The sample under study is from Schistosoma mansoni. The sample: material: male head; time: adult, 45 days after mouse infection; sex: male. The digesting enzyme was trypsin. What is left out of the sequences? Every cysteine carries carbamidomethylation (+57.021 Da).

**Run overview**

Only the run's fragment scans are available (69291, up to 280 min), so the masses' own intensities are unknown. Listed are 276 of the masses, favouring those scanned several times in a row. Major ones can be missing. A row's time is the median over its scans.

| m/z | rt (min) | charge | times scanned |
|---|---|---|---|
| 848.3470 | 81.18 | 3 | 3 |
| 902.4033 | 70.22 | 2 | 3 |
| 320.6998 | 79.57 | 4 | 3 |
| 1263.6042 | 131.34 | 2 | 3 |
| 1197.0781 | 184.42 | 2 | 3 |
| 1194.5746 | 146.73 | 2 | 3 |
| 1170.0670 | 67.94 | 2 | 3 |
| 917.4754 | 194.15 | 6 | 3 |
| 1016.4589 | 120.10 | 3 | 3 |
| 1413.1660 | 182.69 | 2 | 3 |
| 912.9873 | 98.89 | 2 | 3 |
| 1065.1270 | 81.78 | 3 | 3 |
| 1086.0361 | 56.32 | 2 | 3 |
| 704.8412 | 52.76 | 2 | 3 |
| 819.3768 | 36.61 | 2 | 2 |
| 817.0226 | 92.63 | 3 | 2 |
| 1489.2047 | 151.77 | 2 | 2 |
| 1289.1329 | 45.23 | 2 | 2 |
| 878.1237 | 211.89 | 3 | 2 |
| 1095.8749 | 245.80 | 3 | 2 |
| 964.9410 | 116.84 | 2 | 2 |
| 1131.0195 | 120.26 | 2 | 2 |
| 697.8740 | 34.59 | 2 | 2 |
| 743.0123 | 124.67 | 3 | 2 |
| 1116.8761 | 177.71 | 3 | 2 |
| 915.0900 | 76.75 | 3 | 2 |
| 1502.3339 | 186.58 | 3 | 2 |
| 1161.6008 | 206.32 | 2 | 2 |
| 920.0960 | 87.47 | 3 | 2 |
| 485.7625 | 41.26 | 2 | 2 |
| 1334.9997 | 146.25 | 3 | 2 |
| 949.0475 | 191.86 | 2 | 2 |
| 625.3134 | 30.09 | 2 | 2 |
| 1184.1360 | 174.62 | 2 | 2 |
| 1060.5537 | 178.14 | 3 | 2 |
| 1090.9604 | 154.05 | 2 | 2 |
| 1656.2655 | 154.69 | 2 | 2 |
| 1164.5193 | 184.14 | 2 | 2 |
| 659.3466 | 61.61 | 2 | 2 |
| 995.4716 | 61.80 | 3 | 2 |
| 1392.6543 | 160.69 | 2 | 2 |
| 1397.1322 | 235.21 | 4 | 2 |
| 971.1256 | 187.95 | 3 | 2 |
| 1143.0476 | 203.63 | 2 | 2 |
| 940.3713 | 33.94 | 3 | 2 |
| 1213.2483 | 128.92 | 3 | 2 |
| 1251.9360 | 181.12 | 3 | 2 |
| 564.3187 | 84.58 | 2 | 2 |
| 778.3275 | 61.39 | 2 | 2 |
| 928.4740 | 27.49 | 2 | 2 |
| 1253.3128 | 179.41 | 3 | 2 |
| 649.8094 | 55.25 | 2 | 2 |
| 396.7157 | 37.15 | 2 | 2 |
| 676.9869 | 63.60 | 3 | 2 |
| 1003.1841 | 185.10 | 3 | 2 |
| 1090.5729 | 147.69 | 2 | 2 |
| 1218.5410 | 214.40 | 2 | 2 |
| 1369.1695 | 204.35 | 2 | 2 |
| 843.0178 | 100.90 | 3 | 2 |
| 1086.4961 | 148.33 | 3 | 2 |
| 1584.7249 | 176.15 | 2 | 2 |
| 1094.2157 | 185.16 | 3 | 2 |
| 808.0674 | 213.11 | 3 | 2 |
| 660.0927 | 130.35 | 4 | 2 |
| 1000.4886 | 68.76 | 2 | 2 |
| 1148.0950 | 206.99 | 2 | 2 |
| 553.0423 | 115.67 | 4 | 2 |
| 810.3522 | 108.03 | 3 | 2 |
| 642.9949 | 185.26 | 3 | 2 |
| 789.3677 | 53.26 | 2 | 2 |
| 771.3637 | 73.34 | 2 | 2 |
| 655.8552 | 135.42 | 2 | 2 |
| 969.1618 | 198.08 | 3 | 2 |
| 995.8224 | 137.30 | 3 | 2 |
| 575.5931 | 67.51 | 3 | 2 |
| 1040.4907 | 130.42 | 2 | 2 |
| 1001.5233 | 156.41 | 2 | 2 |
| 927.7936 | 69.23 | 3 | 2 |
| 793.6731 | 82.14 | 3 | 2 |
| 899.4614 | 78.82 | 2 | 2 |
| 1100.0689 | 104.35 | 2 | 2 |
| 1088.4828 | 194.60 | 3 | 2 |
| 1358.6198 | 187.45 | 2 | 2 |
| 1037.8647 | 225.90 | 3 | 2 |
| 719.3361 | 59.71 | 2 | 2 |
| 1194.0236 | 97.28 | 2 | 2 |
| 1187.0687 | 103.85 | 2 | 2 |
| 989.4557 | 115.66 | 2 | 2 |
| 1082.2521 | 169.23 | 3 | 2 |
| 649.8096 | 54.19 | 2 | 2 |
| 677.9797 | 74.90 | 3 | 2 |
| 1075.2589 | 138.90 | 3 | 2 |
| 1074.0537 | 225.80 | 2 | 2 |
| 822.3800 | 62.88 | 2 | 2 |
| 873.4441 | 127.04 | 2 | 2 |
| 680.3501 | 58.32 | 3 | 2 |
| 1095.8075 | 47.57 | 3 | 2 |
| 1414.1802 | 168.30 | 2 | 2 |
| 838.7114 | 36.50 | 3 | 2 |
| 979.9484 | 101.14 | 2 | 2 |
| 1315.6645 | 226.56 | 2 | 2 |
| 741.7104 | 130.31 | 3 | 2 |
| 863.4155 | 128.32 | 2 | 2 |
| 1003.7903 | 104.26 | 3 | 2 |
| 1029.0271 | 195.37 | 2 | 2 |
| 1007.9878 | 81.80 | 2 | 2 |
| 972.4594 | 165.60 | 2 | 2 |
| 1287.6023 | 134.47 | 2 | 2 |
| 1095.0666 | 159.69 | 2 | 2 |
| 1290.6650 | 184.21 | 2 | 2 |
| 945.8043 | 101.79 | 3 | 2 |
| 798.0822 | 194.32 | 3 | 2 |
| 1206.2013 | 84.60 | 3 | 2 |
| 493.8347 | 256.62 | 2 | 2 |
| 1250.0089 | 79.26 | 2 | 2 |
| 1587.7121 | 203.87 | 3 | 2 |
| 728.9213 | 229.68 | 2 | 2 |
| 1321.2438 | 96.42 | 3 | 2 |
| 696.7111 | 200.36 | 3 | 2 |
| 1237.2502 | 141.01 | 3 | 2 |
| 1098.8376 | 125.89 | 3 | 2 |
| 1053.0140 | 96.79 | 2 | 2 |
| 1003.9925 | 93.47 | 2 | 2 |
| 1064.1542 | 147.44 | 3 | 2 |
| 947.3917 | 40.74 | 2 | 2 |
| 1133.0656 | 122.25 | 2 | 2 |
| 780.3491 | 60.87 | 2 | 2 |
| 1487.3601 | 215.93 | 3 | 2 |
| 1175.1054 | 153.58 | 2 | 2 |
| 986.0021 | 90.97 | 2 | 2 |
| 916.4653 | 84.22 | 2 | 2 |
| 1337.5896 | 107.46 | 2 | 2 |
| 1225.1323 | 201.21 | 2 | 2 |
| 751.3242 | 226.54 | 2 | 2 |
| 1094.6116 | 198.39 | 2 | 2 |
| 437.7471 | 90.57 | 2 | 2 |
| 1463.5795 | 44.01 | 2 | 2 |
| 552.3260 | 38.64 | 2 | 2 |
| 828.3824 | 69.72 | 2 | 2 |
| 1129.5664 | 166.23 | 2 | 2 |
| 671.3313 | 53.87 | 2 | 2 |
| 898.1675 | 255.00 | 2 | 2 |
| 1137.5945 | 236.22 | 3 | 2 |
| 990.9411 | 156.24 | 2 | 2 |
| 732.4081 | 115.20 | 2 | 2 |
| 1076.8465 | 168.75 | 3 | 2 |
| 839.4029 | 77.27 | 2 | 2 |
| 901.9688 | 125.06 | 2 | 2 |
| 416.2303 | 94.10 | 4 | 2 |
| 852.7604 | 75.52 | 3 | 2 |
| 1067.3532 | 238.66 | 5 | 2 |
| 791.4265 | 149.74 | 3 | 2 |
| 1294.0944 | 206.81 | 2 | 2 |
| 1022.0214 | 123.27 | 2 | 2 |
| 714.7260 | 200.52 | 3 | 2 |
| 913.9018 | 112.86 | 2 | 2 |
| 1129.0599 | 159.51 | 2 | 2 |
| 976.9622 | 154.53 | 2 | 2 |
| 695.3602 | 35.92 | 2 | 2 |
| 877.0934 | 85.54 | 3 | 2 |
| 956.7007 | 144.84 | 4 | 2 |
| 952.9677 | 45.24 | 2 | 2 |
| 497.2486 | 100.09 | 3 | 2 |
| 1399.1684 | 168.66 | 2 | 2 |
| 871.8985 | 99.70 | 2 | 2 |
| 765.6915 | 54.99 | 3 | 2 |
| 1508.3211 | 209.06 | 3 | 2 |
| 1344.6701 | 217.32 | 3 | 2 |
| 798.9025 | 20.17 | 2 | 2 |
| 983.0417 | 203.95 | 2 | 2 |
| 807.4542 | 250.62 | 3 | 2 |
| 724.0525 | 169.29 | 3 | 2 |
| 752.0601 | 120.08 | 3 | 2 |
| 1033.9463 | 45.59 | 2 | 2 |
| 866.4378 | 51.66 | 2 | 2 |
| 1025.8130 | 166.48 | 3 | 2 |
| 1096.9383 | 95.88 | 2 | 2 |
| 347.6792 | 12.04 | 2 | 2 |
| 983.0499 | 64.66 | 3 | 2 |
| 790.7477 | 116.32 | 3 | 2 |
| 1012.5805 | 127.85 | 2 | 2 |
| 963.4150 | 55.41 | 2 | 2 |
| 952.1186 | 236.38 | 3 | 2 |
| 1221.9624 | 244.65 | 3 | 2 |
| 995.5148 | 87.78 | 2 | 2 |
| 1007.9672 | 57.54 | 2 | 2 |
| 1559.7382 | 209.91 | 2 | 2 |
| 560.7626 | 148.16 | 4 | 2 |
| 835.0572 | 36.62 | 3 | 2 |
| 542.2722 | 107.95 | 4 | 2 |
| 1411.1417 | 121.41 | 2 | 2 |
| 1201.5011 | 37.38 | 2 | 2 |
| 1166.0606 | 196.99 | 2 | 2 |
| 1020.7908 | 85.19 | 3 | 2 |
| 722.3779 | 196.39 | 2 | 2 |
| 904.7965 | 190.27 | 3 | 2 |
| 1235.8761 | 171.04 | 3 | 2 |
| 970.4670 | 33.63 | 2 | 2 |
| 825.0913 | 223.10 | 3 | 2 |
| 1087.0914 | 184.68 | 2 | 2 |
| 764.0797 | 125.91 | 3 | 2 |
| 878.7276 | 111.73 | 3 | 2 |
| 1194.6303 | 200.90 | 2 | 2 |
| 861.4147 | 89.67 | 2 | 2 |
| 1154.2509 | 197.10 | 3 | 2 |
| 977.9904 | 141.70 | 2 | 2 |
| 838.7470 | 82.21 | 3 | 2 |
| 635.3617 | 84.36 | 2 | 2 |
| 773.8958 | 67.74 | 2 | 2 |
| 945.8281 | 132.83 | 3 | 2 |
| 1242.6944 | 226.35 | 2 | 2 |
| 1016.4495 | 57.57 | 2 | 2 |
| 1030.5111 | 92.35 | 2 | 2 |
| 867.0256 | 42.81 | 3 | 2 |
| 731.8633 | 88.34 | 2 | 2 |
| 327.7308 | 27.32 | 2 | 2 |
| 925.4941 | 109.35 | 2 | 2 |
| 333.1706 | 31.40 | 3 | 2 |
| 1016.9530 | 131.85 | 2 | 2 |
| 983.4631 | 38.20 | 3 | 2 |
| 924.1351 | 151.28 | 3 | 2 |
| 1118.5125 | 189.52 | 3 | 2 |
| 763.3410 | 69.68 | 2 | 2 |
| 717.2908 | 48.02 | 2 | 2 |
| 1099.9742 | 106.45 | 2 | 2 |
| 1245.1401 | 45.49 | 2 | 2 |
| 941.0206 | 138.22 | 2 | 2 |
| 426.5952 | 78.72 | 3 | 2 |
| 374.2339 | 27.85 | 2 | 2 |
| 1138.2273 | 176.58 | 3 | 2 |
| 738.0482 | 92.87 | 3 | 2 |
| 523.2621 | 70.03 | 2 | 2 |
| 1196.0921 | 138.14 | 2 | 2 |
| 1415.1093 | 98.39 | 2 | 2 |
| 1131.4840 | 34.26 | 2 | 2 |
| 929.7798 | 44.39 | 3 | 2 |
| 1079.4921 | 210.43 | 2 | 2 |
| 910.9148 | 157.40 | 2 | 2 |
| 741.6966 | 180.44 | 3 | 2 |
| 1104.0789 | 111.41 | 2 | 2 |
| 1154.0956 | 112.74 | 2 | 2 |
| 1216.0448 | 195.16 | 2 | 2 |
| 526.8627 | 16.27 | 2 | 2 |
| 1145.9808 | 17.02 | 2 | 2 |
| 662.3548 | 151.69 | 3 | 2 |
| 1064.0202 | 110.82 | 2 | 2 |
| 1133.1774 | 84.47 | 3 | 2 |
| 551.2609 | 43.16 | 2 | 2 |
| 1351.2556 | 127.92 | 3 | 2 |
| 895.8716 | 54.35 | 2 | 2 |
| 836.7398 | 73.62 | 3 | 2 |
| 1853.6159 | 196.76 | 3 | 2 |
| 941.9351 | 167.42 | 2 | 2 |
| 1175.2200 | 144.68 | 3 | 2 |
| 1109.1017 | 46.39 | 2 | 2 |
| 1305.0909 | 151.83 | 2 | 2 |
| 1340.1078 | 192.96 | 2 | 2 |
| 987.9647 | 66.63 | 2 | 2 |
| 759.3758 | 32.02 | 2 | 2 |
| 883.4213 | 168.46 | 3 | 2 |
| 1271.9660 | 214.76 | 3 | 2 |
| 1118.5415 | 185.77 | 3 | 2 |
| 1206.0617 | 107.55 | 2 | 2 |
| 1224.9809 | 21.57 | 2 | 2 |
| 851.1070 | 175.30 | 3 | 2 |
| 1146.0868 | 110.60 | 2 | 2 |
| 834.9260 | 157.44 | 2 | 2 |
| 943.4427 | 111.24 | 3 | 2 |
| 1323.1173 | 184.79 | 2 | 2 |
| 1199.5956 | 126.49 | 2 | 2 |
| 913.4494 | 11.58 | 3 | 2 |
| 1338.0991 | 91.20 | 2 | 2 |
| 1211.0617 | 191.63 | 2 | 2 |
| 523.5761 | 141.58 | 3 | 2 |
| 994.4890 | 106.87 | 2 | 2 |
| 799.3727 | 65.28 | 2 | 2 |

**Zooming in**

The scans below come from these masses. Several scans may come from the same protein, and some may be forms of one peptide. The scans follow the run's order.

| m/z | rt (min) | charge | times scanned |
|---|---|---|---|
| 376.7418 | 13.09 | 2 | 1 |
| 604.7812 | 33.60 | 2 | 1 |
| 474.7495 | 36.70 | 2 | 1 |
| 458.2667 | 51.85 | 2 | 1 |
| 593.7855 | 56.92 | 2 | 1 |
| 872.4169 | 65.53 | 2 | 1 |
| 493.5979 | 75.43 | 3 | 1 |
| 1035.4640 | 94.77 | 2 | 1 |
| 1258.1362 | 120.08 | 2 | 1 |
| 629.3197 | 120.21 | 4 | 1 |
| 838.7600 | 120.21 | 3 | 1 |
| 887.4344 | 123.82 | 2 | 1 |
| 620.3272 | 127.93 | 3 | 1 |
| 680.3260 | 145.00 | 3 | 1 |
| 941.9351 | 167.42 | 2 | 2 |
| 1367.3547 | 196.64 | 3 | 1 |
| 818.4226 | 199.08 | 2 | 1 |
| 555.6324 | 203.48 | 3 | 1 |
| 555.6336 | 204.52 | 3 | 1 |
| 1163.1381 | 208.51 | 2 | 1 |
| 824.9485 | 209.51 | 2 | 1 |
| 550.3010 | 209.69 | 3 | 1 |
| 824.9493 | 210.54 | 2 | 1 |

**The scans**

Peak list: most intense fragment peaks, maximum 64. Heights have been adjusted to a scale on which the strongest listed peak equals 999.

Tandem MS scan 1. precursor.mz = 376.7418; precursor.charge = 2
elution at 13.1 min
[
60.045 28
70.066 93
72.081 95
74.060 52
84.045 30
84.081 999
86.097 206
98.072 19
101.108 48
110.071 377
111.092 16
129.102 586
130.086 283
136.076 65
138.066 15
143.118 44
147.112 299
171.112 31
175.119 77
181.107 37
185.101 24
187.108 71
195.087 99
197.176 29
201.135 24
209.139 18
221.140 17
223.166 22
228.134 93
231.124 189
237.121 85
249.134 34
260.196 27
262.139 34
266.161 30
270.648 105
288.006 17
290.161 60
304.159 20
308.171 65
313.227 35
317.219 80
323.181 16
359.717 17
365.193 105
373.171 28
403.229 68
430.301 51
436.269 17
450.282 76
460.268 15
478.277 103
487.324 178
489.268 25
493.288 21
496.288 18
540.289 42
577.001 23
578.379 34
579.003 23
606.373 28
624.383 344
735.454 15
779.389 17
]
Leading candidate: KHGIGLK
Estimated probability: 99%
Not ruled out: none found
Source protein: Isocitrate dehydrogenase [NAD] subunit, mitochondrial (A0A3Q0KUU4)
Ions assigned: 147.11 [y1] | 260.20 [y2] | 317.22 [y3] | 430.30 [y4] | 487.32 [y5] | 624.38 [y6] | 266.16 [b2] | 323.18 [b3] | 436.27 [b4] | 493.29 [b5] | 606.37 [b6] | 129.10 [y1-18] | 130.09 [y1-17] | 249.13 [b2-17] | 101.11 [a1] | 578.38 [a6] | 228.13 [internal GIG] | 308.17 [internal HGI] | 365.19 [internal HGIG] | 84.08 [immonium K-17] | 86.10 [immonium L/I] | 110.07 [immonium H]

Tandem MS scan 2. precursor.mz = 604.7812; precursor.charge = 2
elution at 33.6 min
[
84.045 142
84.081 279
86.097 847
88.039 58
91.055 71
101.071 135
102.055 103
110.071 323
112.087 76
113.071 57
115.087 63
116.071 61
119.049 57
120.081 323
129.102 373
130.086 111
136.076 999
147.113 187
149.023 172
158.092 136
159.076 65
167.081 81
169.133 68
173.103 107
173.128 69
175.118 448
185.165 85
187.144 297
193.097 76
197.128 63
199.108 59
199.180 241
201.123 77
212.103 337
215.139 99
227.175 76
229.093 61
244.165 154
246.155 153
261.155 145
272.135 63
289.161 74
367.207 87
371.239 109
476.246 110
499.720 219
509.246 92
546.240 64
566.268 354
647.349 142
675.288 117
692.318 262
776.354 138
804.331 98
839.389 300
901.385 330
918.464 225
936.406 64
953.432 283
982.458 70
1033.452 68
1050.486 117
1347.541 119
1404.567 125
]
Leading candidate: SAPNFSETEAR
Estimated probability: 99%
Not ruled out: none found
Source protein: LsmAD domain-containing protein (A0A5K4F317)
Ions assigned: 175.12 [y1] | 246.16 [y2] | 476.25 [y4] | 692.32 [y6] | 839.39 [y7] | 953.43 [y8] | 1050.49 [y9] | 159.08 [b2] | 158.09 [y1-17] | 675.29 [y6-17] | 936.41 [y8-17] | 1033.45 [y9-17] | 84.05 [immonium E-18] | 102.06 [immonium E] | 112.09 [immonium R-17] | 120.08 [immonium F]

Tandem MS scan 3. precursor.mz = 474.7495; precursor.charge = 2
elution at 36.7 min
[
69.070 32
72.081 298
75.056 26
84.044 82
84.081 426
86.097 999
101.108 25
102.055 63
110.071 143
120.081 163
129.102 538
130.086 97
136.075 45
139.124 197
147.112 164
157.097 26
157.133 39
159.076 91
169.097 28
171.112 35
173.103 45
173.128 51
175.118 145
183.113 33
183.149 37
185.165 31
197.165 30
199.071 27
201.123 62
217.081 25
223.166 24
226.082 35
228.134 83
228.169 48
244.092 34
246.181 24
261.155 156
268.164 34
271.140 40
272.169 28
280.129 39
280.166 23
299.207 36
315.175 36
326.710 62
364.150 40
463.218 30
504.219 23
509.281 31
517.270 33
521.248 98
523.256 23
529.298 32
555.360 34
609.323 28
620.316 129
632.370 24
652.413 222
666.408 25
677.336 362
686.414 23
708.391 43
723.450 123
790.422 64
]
Leading candidate: SAIGVNMTR
Estimated probability: 99%
Not ruled out: none found
Source protein: Vacuolar proton pump subunit B (G4LWA8)
Ions assigned: 175.12 [y1] | 521.25 [y4] | 620.32 [y5] | 677.34 [y6] | 790.42 [y7] | 159.08 [b2] | 504.22 [y4-17] | 271.14 [internal GVN] | 72.08 [immonium V] | 86.10 [immonium L/I]

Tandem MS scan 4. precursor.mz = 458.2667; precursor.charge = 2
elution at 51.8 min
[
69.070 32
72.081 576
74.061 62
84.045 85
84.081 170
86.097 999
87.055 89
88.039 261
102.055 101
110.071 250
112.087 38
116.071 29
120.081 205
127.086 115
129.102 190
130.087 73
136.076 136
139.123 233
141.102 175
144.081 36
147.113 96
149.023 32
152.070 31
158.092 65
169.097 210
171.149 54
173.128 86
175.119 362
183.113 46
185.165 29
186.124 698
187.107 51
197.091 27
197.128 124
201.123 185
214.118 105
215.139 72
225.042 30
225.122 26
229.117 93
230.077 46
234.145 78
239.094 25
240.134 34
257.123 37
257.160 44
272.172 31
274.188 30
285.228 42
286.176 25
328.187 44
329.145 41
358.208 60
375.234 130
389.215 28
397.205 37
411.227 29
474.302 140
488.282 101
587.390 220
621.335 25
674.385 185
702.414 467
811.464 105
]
Leading candidate: NVDLVTVR
Estimated probability: 99%
Not ruled out: none found
Source protein: Isocitrate dehydrogenase [NAD] subunit, mitochondrial (A0A3Q0KUU4)
Ions assigned: 175.12 [y1] | 274.19 [y2] | 375.23 [y3] | 474.30 [y4] | 587.39 [y5] | 702.41 [y6] | 214.12 [b2] | 329.15 [b3] | 158.09 [y1-17] | 257.16 [y2-17] | 358.21 [y3-17] | 197.09 [b2-17] | 87.06 [a1] | 186.12 [a2] | 173.13 [internal VT-28] | 183.11 [internal VT-18] | 201.12 [internal VT] | 229.12 [internal DL] | 328.19 [internal VDL] | 72.08 [immonium V] | 74.06 [immonium T] | 86.10 [immonium L/I] | 88.04 [immonium D] | 112.09 [immonium R-17]

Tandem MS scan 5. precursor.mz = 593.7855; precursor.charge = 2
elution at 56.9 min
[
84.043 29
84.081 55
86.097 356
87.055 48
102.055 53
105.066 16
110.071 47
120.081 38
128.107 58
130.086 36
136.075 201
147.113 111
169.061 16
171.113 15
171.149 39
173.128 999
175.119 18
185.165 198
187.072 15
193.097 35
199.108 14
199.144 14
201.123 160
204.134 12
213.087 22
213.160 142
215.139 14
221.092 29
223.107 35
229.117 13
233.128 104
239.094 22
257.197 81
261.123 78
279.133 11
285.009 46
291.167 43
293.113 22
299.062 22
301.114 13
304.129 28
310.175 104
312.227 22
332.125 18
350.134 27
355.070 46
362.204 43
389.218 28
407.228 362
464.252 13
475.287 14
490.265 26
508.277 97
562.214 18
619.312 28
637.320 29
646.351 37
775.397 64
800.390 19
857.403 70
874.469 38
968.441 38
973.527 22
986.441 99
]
Leading candidate: SIEGYETPYK
Estimated probability: 99%
Not ruled out: none found
Source protein: Isocitrate dehydrogenase [NAD] subunit, mitochondrial (A0A3Q0KUU4)
Ions assigned: 147.11 [y1] | 310.18 [y2] | 407.23 [y3] | 508.28 [y4] | 637.32 [y5] | 857.40 [y7] | 986.44 [y8] | 201.12 [b2] | 130.09 [y1-17] | 389.22 [y3-18] | 490.27 [y4-18] | 619.31 [y5-18] | 968.44 [y8-18] | 173.13 [a2] | 169.06 [internal EG-18] | 171.11 [internal TP-28] | 187.07 [internal EG] | 193.10 [internal GY-28] | 199.11 [internal TP] | 221.09 [internal GY] | 233.13 [internal PY-28] | 261.12 [internal PY] | 293.11 [internal YE] | 332.13 [internal EGY-18] | 350.13 [internal EGY] | 84.08 [immonium K-17] | 86.10 [immonium L/I] | 102.06 [immonium E] | 136.08 [immonium Y]
Likely interfering peptide: VIVVEGNIASGK (2+, m/z 593.34): 204.13 [y2] | 213.16 [b2] | 291.17 [y3] | 312.23 [b3] | 362.20 [y4] | 475.29 [y5] | 646.35 [y7] | 775.40 [y8] | 973.53 [y10]

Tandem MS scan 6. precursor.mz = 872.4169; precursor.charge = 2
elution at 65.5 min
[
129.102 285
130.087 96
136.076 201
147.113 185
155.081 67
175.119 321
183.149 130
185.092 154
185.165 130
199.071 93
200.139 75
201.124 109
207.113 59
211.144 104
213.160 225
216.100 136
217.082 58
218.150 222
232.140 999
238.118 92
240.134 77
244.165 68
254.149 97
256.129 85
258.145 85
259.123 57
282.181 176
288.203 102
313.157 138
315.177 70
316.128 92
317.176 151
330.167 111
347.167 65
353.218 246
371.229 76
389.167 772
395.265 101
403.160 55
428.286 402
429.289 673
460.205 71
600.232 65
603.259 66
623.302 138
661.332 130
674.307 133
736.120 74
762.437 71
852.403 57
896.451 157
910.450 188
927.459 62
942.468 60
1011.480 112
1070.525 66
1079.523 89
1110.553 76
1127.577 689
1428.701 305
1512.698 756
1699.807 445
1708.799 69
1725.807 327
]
Leading candidate: WESVDVTPRPTEDGR
Estimated probability: 99%
Not ruled out: none found
Source protein: Isocitrate dehydrogenase [NAD] subunit, mitochondrial (A0A3Q0KUU4)
Ions assigned: 175.12 [y1] | 232.14 [y2] | 347.17 [y3] | 674.31 [y6] | 927.46 [y8] | 1127.58 [y10] | 1428.70 [y13] | 316.13 [b2] | 403.16 [b3] | 1070.53 [b9] | 1512.70 [b13] | 1011.48 [y9-17] | 1110.55 [y10-17]

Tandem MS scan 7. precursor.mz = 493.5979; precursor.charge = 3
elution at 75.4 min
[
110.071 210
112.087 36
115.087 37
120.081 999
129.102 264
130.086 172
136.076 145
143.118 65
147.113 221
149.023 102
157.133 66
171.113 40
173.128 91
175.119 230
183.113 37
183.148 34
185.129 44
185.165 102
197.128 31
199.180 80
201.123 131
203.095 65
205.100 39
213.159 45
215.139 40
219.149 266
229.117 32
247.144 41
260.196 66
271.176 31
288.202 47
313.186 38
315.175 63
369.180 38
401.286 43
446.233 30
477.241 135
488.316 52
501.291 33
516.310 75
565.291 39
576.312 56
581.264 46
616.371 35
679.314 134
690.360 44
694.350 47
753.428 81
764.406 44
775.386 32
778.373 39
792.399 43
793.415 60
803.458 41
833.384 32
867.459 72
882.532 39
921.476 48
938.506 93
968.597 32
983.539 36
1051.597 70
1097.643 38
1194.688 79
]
Leading candidate: FRM[+15.9949]PQSSLDIIR
Estimated probability: 90%
Not ruled out: none found
Source protein: Isocitrate dehydrogenase [NAD] subunit, mitochondrial (A0A3Q0KUU4)
Ions assigned: 175.12 [y1] | 288.20 [y2] | 401.29 [y3] | 516.31 [y4] | 803.46 [y7] | 271.18 [y2-17] | 112.09 [immonium R-17] | 120.08 [immonium F]

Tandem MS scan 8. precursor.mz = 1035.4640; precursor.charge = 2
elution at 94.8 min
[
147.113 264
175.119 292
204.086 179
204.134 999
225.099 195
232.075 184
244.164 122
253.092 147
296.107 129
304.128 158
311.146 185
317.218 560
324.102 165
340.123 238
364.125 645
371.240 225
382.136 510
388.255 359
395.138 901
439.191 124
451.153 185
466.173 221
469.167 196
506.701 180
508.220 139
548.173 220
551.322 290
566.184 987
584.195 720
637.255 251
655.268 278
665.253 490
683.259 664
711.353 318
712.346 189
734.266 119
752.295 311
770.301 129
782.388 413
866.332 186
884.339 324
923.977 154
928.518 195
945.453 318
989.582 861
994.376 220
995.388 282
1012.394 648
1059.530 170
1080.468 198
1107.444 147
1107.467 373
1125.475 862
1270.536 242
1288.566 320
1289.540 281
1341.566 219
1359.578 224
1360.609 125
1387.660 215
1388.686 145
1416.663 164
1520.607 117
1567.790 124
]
Leading candidate: EDHSDVSNQLYACYAIGK
Estimated probability: 99%
Not ruled out: none found
Source protein: Vacuolar proton pump subunit B (G4LWA8)
Ions assigned: 147.11 [y1] | 204.13 [y2] | 317.22 [y3] | 388.26 [y4] | 551.32 [y5] | 711.35 [y6] | 782.39 [y7] | 945.45 [y8] | 1387.66 [y12] | 382.14 [b3] | 469.17 [b4] | 584.20 [b5] | 683.26 [b6] | 770.30 [b7] | 884.34 [b8] | 1012.39 [b9] | 506.70 [b9^2] | 1125.48 [b10] | 1359.58 [b12] | 364.13 [b3-18] | 451.15 [b4-18] | 566.18 [b5-18] | 665.25 [b6-18] | 866.33 [b8-18] | 994.38 [b9-18] | 1107.47 [b10-18] | 1270.54 [b11-18] | 1341.57 [b12-18] | 655.27 [a6] | 225.10 [internal HS] | 232.08 [internal AC] | 253.09 [internal DH] | 296.11 [internal CY-28] | 324.10 [internal CY] | 340.12 [internal DHS] | 395.14 [internal YAC] | 439.19 [internal HSDV] | 466.17 [internal ACYA] | 508.22 [internal LYAC]

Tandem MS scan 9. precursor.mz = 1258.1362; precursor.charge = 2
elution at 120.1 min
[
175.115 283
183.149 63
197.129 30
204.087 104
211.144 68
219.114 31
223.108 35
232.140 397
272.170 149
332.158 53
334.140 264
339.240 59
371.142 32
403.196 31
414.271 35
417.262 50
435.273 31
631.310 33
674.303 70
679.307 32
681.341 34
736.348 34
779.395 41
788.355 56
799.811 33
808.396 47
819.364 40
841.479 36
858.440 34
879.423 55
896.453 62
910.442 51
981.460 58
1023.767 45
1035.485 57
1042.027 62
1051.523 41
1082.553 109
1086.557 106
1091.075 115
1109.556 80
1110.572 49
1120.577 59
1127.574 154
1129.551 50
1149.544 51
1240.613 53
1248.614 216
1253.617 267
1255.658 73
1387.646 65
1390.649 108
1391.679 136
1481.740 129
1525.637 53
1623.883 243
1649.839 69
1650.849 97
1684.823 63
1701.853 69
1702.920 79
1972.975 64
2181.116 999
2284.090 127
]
Leading candidate: FADVPIKWESVDVTPRPTEDGR selected as M+1
Estimated probability: 90%
Not ruled out: none found
Source protein: Isocitrate dehydrogenase [NAD] subunit, mitochondrial (A0A3Q0KUU4)
Ions assigned: 232.14 [y2] | 674.30 [y6] | 1127.57 [y10] | 2181.12 [y19] | 1091.08 [y19^2] | 219.11 [b2] | 334.14 [b3] | 1086.56 [b9] | 910.44 [y8-17] | 1109.56 [y10-18] | 1110.57 [y10-17] | 1082.55 [y19-17^2] | 1255.66 [b11-17] | 1248.61 [precursor-18^2] | 183.15 [internal PI-28] | 197.13 [internal VP] | 211.14 [internal PI] | 339.24 [internal PIK]

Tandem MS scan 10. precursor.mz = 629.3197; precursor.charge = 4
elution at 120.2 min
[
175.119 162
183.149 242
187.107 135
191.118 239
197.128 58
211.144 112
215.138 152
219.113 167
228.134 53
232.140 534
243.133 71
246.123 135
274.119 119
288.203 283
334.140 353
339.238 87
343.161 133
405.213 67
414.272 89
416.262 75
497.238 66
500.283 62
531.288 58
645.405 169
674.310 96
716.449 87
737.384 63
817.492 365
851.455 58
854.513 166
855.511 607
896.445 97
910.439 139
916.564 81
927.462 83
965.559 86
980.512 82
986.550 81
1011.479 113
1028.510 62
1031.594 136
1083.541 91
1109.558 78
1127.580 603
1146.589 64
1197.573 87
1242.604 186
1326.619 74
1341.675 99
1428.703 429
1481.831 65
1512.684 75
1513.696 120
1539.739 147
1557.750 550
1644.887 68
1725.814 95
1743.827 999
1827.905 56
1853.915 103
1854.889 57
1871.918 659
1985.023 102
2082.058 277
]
Relative to scan 6, the neutral mass is about 770.43 Da heavier. Shared peaks include that scan's y1, y2, y6, y8, y10 and y13.
Leading candidate: FADVPIKWESVDVTPRPTEDGR
Estimated probability: 99%
Not ruled out: none found
Source protein: Isocitrate dehydrogenase [NAD] subunit, mitochondrial (A0A3Q0KUU4)
Ions assigned: 175.12 [y1] | 232.14 [y2] | 674.31 [y6] | 927.46 [y8] | 1028.51 [y9] | 1127.58 [y10] | 1242.60 [y11] | 1341.68 [y12] | 1428.70 [y13] | 1557.75 [y14] | 1743.83 [y15] | 1871.92 [y16] | 1985.02 [y17] | 2082.06 [y18] | 219.11 [b2] | 334.14 [b3] | 910.44 [y8-17] | 1011.48 [y9-17] | 1539.74 [y14-18] | 1725.81 [y15-18] | 1853.92 [y16-18] | 1854.89 [y16-17] | 191.12 [a2] | 183.15 [internal PI-28] | 187.11 [internal SV] | 197.13 [internal VP] | 211.14 [internal PI] | 339.24 [internal PIK]

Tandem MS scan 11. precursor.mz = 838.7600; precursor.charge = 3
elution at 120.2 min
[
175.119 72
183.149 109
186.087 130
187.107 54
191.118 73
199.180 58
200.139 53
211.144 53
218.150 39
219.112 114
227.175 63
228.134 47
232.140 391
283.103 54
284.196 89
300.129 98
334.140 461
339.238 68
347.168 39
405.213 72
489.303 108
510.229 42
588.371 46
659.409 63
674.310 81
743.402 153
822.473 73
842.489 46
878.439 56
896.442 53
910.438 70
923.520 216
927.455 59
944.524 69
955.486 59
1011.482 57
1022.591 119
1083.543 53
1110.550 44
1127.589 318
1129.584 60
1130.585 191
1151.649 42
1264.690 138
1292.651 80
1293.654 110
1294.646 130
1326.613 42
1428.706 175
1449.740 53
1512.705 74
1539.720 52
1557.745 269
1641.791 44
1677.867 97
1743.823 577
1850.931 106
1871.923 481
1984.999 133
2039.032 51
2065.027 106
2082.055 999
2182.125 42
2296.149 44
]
The same neutral mass as scan 10, at another charge and at about the same time. Recurring here: scan 10's y8, y10, y13, y14, y15, y16, y17 and y18.
Leading candidate: FADVPIKWESVDVTPRPTEDGR
Estimated probability: 99%
Not ruled out: none found
Source protein: Isocitrate dehydrogenase [NAD] subunit, mitochondrial (A0A3Q0KUU4)
Ions assigned: 175.12 [y1] | 232.14 [y2] | 347.17 [y3] | 674.31 [y6] | 927.46 [y8] | 1127.59 [y10] | 1428.71 [y13] | 1557.75 [y14] | 1743.82 [y15] | 1871.92 [y16] | 1985.00 [y17] | 2082.06 [y18] | 2296.15 [y20] | 219.11 [b2] | 334.14 [b3] | 910.44 [y8-17] | 1011.48 [y9-17] | 1110.55 [y10-17] | 2065.03 [y18-17] | 191.12 [a2] | 183.15 [internal PI-28] | 187.11 [internal SV] | 211.14 [internal PI] | 339.24 [internal PIK]

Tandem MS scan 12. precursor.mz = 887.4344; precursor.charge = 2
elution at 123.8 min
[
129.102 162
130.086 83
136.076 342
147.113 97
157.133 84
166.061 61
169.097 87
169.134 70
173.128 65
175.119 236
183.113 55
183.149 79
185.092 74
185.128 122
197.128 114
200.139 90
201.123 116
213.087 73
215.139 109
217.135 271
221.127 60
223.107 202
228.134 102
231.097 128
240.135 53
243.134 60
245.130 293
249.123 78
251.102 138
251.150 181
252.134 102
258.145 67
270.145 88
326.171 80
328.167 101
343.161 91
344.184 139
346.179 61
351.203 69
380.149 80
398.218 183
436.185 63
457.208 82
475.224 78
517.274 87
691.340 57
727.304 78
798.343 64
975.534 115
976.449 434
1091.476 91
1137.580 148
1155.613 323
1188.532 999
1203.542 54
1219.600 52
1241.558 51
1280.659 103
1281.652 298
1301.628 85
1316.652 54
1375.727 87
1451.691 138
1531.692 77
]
Leading candidate: IALTTAEYLAYQCEK
Estimated probability: 90%
Not ruled out: none found
Source protein: Vacuolar proton pump subunit B (G4LWA8)
Ions assigned: 147.11 [y1] | 436.19 [y3] | 727.30 [y5] | 798.34 [y6] | 1203.54 [y9] | 185.13 [b2] | 129.10 [y1-18] | 130.09 [y1-17] | 258.15 [y2-18] | 157.13 [a2] | 136.08 [immonium Y]
Likely interfering peptide: MLTELPDGCLELNDR (2+, m/z 888.41): 175.12 [y1] | 245.13 [b2] | 346.18 [b3] | 475.22 [b4] | 517.27 [y4] | 976.45 [y8] | 1091.48 [y9] | 1188.53 [y10]

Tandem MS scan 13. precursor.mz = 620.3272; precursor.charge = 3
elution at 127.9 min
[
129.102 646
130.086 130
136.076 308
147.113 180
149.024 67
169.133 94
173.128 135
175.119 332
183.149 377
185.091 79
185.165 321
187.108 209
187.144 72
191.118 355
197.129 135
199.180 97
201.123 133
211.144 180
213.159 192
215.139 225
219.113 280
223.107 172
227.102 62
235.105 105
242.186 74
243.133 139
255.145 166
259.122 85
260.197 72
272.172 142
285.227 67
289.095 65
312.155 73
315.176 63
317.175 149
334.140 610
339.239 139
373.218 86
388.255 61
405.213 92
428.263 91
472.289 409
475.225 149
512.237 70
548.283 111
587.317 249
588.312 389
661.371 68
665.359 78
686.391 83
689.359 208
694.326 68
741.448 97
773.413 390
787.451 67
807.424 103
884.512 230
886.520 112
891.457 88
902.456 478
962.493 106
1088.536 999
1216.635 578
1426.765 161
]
Relative to scan 10, the neutral mass is about 655.29 Da lighter. Shared peaks include scan 10's b2, b3 and y1. Shifted by that mass: that scan's y8 to 272.17 (y2 here), y9 to 373.22 (y3 here), y10 to 472.29 (y4 here), y11 to 587.32 (y5 here), y12 to 686.39 (y6 here).
Leading candidate: FADVPIKWESVDVTPR
Estimated probability: 99%
Not ruled out: none found
Source protein: Isocitrate dehydrogenase [NAD] subunit, mitochondrial (A0A3Q0KUU4)
Ions assigned: 175.12 [y1] | 272.17 [y2] | 373.22 [y3] | 472.29 [y4] | 587.32 [y5] | 686.39 [y6] | 773.41 [y7] | 902.46 [y8] | 1088.54 [y9] | 1216.64 [y10] | 665.36 [y11^2] | 1426.77 [y12] | 219.11 [b2] | 334.14 [b3] | 255.15 [y2-17] | 191.12 [a2] | 169.13 [internal VP-28] | 173.13 [internal VT-28] | 183.15 [internal PI-28] | 187.11 [internal SV] | 197.13 [internal VP] | 201.12 [internal VT] | 211.14 [internal PI] | 242.19 [internal IK] | 312.16 [internal DVP] | 339.24 [internal PIK] | 428.26 [internal IKW]

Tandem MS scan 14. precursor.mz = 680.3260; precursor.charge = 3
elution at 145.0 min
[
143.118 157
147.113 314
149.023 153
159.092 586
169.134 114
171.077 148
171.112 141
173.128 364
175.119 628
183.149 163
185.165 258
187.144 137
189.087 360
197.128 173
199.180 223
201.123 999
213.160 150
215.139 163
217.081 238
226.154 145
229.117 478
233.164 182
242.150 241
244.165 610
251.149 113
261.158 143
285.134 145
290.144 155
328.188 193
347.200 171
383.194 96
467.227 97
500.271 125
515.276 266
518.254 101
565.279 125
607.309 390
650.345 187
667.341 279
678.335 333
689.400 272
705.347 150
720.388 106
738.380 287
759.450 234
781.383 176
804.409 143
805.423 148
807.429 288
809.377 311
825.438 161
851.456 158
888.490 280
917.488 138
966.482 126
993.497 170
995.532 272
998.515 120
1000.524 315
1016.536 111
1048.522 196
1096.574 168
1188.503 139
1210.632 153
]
Leading candidate: RGFPGYMYTDLASIYER
Estimated probability: 99%
Not ruled out: none found
Source protein: Vacuolar proton pump subunit B (G4LWA8)
Ions assigned: 175.12 [y1] | 467.23 [y3] | 667.34 [y5] | 738.38 [y6] | 851.46 [y7] | 966.48 [y8] | 515.28 [b5] | 678.34 [b6] | 809.38 [b7] | 1188.50 [b10] | 650.35 [a6] | 781.38 [a7]

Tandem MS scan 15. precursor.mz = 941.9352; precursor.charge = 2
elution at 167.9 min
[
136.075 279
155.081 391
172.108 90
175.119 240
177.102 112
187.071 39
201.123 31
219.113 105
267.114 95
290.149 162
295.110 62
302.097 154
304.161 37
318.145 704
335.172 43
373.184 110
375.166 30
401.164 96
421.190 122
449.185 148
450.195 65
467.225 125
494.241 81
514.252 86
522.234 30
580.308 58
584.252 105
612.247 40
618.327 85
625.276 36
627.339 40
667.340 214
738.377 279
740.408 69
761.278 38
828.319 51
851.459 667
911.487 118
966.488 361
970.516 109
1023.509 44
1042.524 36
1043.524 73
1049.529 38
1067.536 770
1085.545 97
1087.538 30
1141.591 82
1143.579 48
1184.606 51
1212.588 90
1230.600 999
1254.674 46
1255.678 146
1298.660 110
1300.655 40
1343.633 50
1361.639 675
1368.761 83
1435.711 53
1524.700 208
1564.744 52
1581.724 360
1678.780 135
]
Against scan 14, the neutral mass is about 156.10 Da lighter. Shared peaks include that scan's y1, y3, y5, y6, y7 and y8. Moved by the same mass: scan 14's b6 to 522.23 (b5 here).
Leading candidate: GFPGYMYTDLASIYER
Estimated probability: 99%
Not ruled out: none found
Source protein: Vacuolar proton pump subunit B (G4LWA8)
Ions assigned: 175.12 [y1] | 304.16 [y2] | 467.23 [y3] | 580.31 [y4] | 667.34 [y5] | 738.38 [y6] | 851.46 [y7] | 966.49 [y8] | 1067.54 [y9] | 1230.60 [y10] | 1361.64 [y11] | 1524.70 [y12] | 1581.72 [y13] | 1678.78 [y14] | 522.23 [b5] | 450.20 [y3-17] | 1049.53 [y9-18] | 1212.59 [y10-18] | 1343.63 [y11-18] | 177.10 [a2] | 494.24 [a5] | 155.08 [internal PG] | 201.12 [internal SI] | 267.11 [internal YM-28] | 295.11 [internal YM] | 318.15 [internal PGY] | 449.19 [internal PGYM] | 612.25 [internal PGYMY] | 136.08 [immonium Y]

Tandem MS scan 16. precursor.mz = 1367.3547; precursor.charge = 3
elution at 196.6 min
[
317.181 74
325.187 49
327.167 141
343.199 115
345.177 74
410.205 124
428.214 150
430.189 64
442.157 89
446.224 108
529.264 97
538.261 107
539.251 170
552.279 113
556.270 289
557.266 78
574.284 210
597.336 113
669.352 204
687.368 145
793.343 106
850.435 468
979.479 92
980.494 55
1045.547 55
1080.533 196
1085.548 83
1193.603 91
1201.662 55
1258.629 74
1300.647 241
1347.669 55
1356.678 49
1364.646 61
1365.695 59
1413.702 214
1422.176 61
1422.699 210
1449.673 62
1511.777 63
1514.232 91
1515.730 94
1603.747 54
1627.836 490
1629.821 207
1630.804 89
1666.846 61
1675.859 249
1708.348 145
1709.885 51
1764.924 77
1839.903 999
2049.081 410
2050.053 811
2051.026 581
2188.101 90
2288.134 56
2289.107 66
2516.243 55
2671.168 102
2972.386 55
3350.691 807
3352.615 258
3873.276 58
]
Leading candidate: SGSITQIPILTM[+15.9949]PNDDITHPIPDLTGYITEGQIYVDR
Estimated probability: 90%
Not ruled out: none found
Source protein: Vacuolar proton pump subunit B (G4LWA8)
Ions assigned: 552.28 [y4] | 850.44 [y7] | 979.48 [y8] | 1080.53 [y9] | 1193.60 [y10] | 1356.68 [y11] | 1413.70 [y12] | 1627.84 [y14] | 1839.90 [y16] | 2050.05 [y18] | 2288.13 [y20] | 2516.24 [y22] | 1258.63 [y22^2] | 345.18 [b4] | 446.22 [b5] | 574.28 [b6] | 687.37 [b7] | 2051.03 [b19] | 1085.55 [y19-17^2] | 1364.65 [y24-17^2] | 2972.39 [y26-17] | 327.17 [b4-18] | 428.21 [b5-18] | 556.27 [b6-18] | 669.35 [b7-18] | 317.18 [a4] | 325.19 [internal ITQ-18] | 343.20 [internal ITQ] | 442.16 [internal PNDD]

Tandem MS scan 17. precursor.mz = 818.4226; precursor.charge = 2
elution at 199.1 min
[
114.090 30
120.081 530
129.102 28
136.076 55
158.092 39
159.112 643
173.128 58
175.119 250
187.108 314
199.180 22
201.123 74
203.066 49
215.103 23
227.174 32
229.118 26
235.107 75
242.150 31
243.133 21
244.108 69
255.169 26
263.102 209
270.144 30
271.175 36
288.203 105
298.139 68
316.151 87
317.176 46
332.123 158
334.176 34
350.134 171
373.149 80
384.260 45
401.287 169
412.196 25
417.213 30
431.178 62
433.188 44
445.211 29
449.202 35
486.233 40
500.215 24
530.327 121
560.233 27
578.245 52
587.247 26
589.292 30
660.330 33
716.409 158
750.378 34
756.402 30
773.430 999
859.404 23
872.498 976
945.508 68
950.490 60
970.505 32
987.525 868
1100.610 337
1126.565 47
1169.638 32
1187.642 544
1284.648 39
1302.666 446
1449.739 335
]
Leading candidate: SVFDSLDVGWELLR
Estimated probability: 99%
Not ruled out: none found
Source protein: Vacuolar proton pump subunit B (G4LWA8)
Ions assigned: 175.12 [y1] | 288.20 [y2] | 401.29 [y3] | 530.33 [y4] | 716.41 [y5] | 773.43 [y6] | 872.50 [y7] | 987.53 [y8] | 1100.61 [y9] | 1187.64 [y10] | 1302.67 [y11] | 1449.74 [y12] | 187.11 [b2] | 334.18 [b3] | 449.20 [b4] | 158.09 [y1-17] | 271.18 [y2-17] | 384.26 [y3-17] | 756.40 [y6-17] | 970.51 [y8-17] | 1169.64 [y10-18] | 1284.65 [y11-18] | 159.11 [a2] | 173.13 [internal SL-28] | 199.18 [internal LL-28] | 201.12 [internal SL] | 203.07 [internal DS] | 215.10 [internal DV] | 227.17 [internal LL] | 229.12 [internal LD] | 235.11 [internal FD-28] | 243.13 [internal EL] | 244.11 [internal GW] | 263.10 [internal FD] | 298.14 [internal DSL-18] | 316.15 [internal DSL] | 332.12 [internal FDS-18] | 350.13 [internal FDS] | 373.15 [internal GWE] | 431.18 [internal DSLD] | 486.23 [internal GWEL] | 120.08 [immonium F]

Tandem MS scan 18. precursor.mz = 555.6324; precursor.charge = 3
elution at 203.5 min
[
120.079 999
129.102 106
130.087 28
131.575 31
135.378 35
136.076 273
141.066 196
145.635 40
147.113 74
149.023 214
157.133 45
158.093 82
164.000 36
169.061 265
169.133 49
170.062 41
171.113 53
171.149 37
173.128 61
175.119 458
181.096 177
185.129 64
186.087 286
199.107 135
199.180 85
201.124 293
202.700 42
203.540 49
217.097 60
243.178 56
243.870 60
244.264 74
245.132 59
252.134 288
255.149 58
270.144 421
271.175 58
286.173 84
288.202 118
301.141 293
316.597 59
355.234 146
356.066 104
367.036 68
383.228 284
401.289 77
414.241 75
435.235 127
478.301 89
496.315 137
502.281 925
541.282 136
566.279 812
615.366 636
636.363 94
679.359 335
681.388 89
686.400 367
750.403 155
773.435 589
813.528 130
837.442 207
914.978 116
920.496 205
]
Leading candidate: ANPTALLFSAIMM[+15.9949]LR
Estimated probability: 95%
Not ruled out: none found
Source protein: Isocitrate dehydrogenase [NAD] subunit, mitochondrial (A0A3Q0KUU4)
Ions assigned: 175.12 [y1] | 288.20 [y2] | 435.24 [y3] | 566.28 [y4] | 679.36 [y5] | 750.40 [y6] | 837.44 [y7] | 186.09 [b2] | 681.39 [b7] | 271.18 [y2-17] | 502.28 [y4-64] | 615.37 [y5-64] | 686.40 [y6-64] | 773.44 [y7-64] | 920.50 [y8-64] | 169.06 [b2-17] | 158.09 [a2] | 255.15 [a3] | 252.13 [internal PTA-18] | 270.14 [internal PTA] | 383.23 [internal PTAL] | 496.32 [internal PTALL] | 120.08 [immonium F]

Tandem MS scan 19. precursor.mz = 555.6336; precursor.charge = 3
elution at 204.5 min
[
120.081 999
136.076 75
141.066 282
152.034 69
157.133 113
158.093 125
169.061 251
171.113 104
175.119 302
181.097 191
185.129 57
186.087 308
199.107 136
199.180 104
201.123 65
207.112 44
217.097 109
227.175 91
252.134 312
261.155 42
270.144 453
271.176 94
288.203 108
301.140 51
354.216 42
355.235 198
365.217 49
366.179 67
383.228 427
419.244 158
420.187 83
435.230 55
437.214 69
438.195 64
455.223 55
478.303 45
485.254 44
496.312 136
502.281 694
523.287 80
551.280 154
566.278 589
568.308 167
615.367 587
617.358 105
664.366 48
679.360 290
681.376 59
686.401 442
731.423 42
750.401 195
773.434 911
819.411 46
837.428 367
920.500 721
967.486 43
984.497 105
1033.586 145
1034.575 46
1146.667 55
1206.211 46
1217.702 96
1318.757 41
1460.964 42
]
Same precursor as scan 18. A modification may sit on another residue here, which would move the fragments between the two sites. The peaks in common include scan 18's b2, y1, y2, y4, y5, y6 and y7.
Leading candidate: ANPTALLFSAIM[+15.9949]MLR
Estimated probability: 90%
Not ruled out: ANPTALLFSAIMM[+15.9949]LR, 10%
Source protein: Isocitrate dehydrogenase [NAD] subunit, mitochondrial (A0A3Q0KUU4)
Ions assigned, assuming the first: 175.12 [y1] | 288.20 [y2] | 419.24 [y3] | 566.28 [y4] | 679.36 [y5] | 750.40 [y6] | 837.43 [y7] | 984.50 [y8] | 186.09 [b2] | 455.22 [b5] | 568.31 [b6] | 271.18 [y2-17] | 502.28 [y4-64] | 615.37 [y5-64] | 686.40 [y6-64] | 773.43 [y7-64] | 920.50 [y8-64] | 1033.59 [y9-64] | 1146.67 [y10-64] | 1217.70 [y11-64] | 1318.76 [y12-64] | 169.06 [b2-17] | 366.18 [b4-18] | 437.21 [b5-18] | 438.20 [b5-17] | 551.28 [b6-17] | 664.37 [b7-17] | 158.09 [a2] | 252.13 [internal PTA-18] | 270.14 [internal PTA] | 383.23 [internal PTAL] | 496.31 [internal PTALL] | 120.08 [immonium F]

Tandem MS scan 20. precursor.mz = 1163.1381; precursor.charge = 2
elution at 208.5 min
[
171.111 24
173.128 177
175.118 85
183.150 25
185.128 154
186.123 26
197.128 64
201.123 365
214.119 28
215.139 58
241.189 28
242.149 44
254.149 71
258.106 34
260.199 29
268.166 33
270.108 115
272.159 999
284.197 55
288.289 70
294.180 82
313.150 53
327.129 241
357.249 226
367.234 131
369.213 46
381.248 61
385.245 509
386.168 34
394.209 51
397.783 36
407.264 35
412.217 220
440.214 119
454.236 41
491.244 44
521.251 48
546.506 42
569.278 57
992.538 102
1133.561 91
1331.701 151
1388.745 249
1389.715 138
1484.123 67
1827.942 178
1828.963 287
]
Leading candidate: TVALIPGDGIGPEISAAVQEIFK
Estimated probability: 90%
Not ruled out: none found
Source protein: Isocitrate dehydrogenase [NAD] subunit, mitochondrial (A0A3Q0KUU4)
Ions assigned: 294.18 [y2] | 407.26 [y3] | 992.54 [y9] | 1388.75 [y13] | 1827.94 [y18] | 201.12 [b2] | 272.16 [b3] | 385.25 [b4] | 254.15 [b3-18] | 367.23 [b4-18] | 173.13 [a2] | 357.25 [a4] | 171.11 [internal VA] | 185.13 [internal AL] | 242.15 [internal AAV] | 258.11 [internal QE] | 268.17 [internal IPG] | 270.11 [internal PGD] | 284.20 [internal VAL] | 327.13 [internal PGDG] | 381.25 [internal LIPG] | 440.21 [internal PGDGI]

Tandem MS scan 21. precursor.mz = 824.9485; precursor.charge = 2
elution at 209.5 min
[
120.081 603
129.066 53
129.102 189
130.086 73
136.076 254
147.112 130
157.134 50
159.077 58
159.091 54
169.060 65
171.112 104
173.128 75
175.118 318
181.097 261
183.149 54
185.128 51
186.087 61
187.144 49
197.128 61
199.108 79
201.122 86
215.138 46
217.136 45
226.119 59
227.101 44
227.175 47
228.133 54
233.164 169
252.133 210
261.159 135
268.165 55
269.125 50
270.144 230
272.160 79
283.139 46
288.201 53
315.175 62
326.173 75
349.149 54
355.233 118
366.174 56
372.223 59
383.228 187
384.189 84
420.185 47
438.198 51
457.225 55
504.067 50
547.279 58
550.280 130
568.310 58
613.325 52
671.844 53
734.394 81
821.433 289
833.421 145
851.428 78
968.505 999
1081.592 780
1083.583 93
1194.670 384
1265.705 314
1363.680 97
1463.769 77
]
Compared with scan 18, this peptide measures about 15.99 Da lighter. Recurring here: that scan's b2, y1 and y2. Moved by the same mass: that scan's y4 to 550.28, y6 to 734.39, y7 to 821.43.
Leading candidate: ANPTALLFSAIMMLR
Estimated probability: 99%
Not ruled out: none found
Source protein: Isocitrate dehydrogenase [NAD] subunit, mitochondrial (A0A3Q0KUU4)
Ions assigned: 175.12 [y1] | 288.20 [y2] | 550.28 [y4] | 734.39 [y6] | 821.43 [y7] | 968.51 [y8] | 1081.59 [y9] | 1194.67 [y10] | 1265.71 [y11] | 186.09 [b2] | 283.14 [b3] | 384.19 [b4] | 568.31 [b6] | 169.06 [b2-17] | 366.17 [b4-18] | 438.20 [b5-17] | 157.13 [internal AL-28] | 159.08 [internal SA] | 171.11 [internal PT-28] | 181.10 [internal PT-18] | 185.13 [internal AL] | 199.11 [internal PT] | 227.18 [internal LL] | 233.16 [internal LF-28] | 252.13 [internal PTA-18] | 261.16 [internal LF] | 270.14 [internal PTA] | 272.16 [internal SAI] | 383.23 [internal PTAL] | 120.08 [immonium F]

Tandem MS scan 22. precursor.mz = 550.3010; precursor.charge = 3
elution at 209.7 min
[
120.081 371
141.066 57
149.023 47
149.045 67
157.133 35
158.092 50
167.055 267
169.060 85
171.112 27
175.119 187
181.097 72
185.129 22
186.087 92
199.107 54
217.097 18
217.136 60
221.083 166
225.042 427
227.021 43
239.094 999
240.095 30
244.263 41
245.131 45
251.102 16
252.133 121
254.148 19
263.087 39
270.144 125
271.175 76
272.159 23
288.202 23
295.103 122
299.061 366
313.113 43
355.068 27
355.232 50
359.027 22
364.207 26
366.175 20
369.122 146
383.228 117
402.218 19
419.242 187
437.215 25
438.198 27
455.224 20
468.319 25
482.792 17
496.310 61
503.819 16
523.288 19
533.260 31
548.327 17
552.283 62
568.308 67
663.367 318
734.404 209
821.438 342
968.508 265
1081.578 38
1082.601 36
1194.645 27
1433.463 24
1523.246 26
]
Same neutral mass as scan 21, at another charge and at about the same time. The peaks in common include that scan's b2, b6, y1, y2, y6, y7, y8 and y9.
Leading candidate: ANPTALLFSAIMMLR
Estimated probability: 99%
Not ruled out: none found
Source protein: Isocitrate dehydrogenase [NAD] subunit, mitochondrial (A0A3Q0KUU4)
Ions assigned: 175.12 [y1] | 288.20 [y2] | 419.24 [y3] | 663.37 [y5] | 734.40 [y6] | 821.44 [y7] | 968.51 [y8] | 1081.58 [y9] | 186.09 [b2] | 455.22 [b5] | 568.31 [b6] | 271.18 [y2-17] | 402.22 [y3-17] | 533.26 [y4-17] | 169.06 [b2-17] | 366.18 [b4-18] | 437.22 [b5-18] | 438.20 [b5-17] | 158.09 [a2] | 252.13 [internal PTA-18] | 254.15 [internal SAI-18] | 270.14 [internal PTA] | 272.16 [internal SAI] | 383.23 [internal PTAL] | 496.31 [internal PTALL] | 120.08 [immonium F]

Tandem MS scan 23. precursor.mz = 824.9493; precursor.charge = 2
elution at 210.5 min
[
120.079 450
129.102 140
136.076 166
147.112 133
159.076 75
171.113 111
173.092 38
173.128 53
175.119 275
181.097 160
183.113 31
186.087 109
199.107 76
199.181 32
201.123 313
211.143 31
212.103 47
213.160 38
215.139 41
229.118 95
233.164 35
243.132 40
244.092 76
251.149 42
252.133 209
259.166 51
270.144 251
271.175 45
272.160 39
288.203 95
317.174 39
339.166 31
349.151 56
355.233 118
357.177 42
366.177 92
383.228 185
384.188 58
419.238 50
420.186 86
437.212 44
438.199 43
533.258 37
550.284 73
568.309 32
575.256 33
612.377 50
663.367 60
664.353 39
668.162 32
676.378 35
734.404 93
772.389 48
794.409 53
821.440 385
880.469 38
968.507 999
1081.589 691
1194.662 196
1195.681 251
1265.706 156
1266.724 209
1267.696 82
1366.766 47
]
The same precursor as scan 21. Shared peaks include that scan's y1, y2, y4, y6, y7, y8, y9 and y11.
Leading candidate: ANPTALLFSAIMMLR
Estimated probability: 99%
Not ruled out: none found
Source protein: Isocitrate dehydrogenase [NAD] subunit, mitochondrial (A0A3Q0KUU4)
Ions assigned: 175.12 [y1] | 288.20 [y2] | 550.28 [y4] | 663.37 [y5] | 734.40 [y6] | 821.44 [y7] | 968.51 [y8] | 1081.59 [y9] | 1265.71 [y11] | 1366.77 [y12] | 186.09 [b2] | 384.19 [b4] | 568.31 [b6] | 271.18 [y2-17] | 533.26 [y4-17] | 366.18 [b4-18] | 437.21 [b5-18] | 438.20 [b5-17] | 159.08 [internal SA] | 171.11 [internal PT-28] | 173.09 [internal TA] | 181.10 [internal PT-18] | 199.11 [internal PT] | 212.10 [internal NP] | 252.13 [internal PTA-18] | 270.14 [internal PTA] | 272.16 [internal SAI] | 383.23 [internal PTAL] | 120.08 [immonium F]

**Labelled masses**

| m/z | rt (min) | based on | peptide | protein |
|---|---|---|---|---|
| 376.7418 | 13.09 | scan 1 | KHGIGLK | Isocitrate dehydrogenase [NAD] subunit, mitochondrial (A0A3Q0KUU4) |
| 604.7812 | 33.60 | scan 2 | SAPNFSETEAR | LsmAD domain-containing protein (A0A5K4F317) |
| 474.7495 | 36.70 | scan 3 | SAIGVNMTR | Vacuolar proton pump subunit B (G4LWA8) |
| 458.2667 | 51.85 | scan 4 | NVDLVTVR | Isocitrate dehydrogenase [NAD] subunit, mitochondrial (A0A3Q0KUU4) |
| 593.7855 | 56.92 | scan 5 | SIEGYETPYK | Isocitrate dehydrogenase [NAD] subunit, mitochondrial (A0A3Q0KUU4) |
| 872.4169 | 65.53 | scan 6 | WESVDVTPRPTEDGR | Isocitrate dehydrogenase [NAD] subunit, mitochondrial (A0A3Q0KUU4) |
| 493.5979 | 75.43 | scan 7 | FRM[+15.9949]PQSSLDIIR | Isocitrate dehydrogenase [NAD] subunit, mitochondrial (A0A3Q0KUU4) |
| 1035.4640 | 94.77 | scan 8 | EDHSDVSNQLYACYAIGK | Vacuolar proton pump subunit B (G4LWA8) |
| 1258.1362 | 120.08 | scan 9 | FADVPIKWESVDVTPRPTEDGR selected as M+1 | Isocitrate dehydrogenase [NAD] subunit, mitochondrial (A0A3Q0KUU4) |
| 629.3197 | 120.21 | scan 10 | FADVPIKWESVDVTPRPTEDGR | Isocitrate dehydrogenase [NAD] subunit, mitochondrial (A0A3Q0KUU4) |
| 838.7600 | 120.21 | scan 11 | FADVPIKWESVDVTPRPTEDGR | Isocitrate dehydrogenase [NAD] subunit, mitochondrial (A0A3Q0KUU4) |
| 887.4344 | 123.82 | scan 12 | IALTTAEYLAYQCEK | Vacuolar proton pump subunit B (G4LWA8) |
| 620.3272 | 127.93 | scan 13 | FADVPIKWESVDVTPR | Isocitrate dehydrogenase [NAD] subunit, mitochondrial (A0A3Q0KUU4) |
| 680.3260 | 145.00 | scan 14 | RGFPGYMYTDLASIYER | Vacuolar proton pump subunit B (G4LWA8) |
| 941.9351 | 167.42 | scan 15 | GFPGYMYTDLASIYER | Vacuolar proton pump subunit B (G4LWA8) |
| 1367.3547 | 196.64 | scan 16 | SGSITQIPILTM[+15.9949]PNDDITHPIPDLTGYITEGQIYVDR | Vacuolar proton pump subunit B (G4LWA8) |
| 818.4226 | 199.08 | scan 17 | SVFDSLDVGWELLR | Vacuolar proton pump subunit B (G4LWA8) |
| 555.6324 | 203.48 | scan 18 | ANPTALLFSAIMM[+15.9949]LR | Isocitrate dehydrogenase [NAD] subunit, mitochondrial (A0A3Q0KUU4) |
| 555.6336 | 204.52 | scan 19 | ANPTALLFSAIM[+15.9949]MLR (site uncertain) | Isocitrate dehydrogenase [NAD] subunit, mitochondrial (A0A3Q0KUU4) |
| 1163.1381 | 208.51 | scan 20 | TVALIPGDGIGPEISAAVQEIFK | Isocitrate dehydrogenase [NAD] subunit, mitochondrial (A0A3Q0KUU4) |
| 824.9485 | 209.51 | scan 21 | ANPTALLFSAIMMLR | Isocitrate dehydrogenase [NAD] subunit, mitochondrial (A0A3Q0KUU4) |
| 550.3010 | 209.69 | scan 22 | ANPTALLFSAIMMLR | Isocitrate dehydrogenase [NAD] subunit, mitochondrial (A0A3Q0KUU4) |
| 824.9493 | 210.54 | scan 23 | ANPTALLFSAIMMLR | Isocitrate dehydrogenase [NAD] subunit, mitochondrial (A0A3Q0KUU4) |

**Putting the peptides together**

- Scans 1, 4, 5, 6, 7, 9, 10, 11, 13, 18, 19, 20, 21, 22 and 23: 9 peptides of Isocitrate dehydrogenase [NAD] subunit, mitochondrial (A0A3Q0KUU4). These scans cover residues 25-88, 121-138 and 293-307 of its 360 residues.
- Scans 3, 8, 12, 14, 15, 16 and 17: 7 peptides of Vacuolar proton pump subunit B (G4LWA8). These scans cover residues 257-271, 301-317, 325-361, 384-410 and 452-465 of its 486 residues.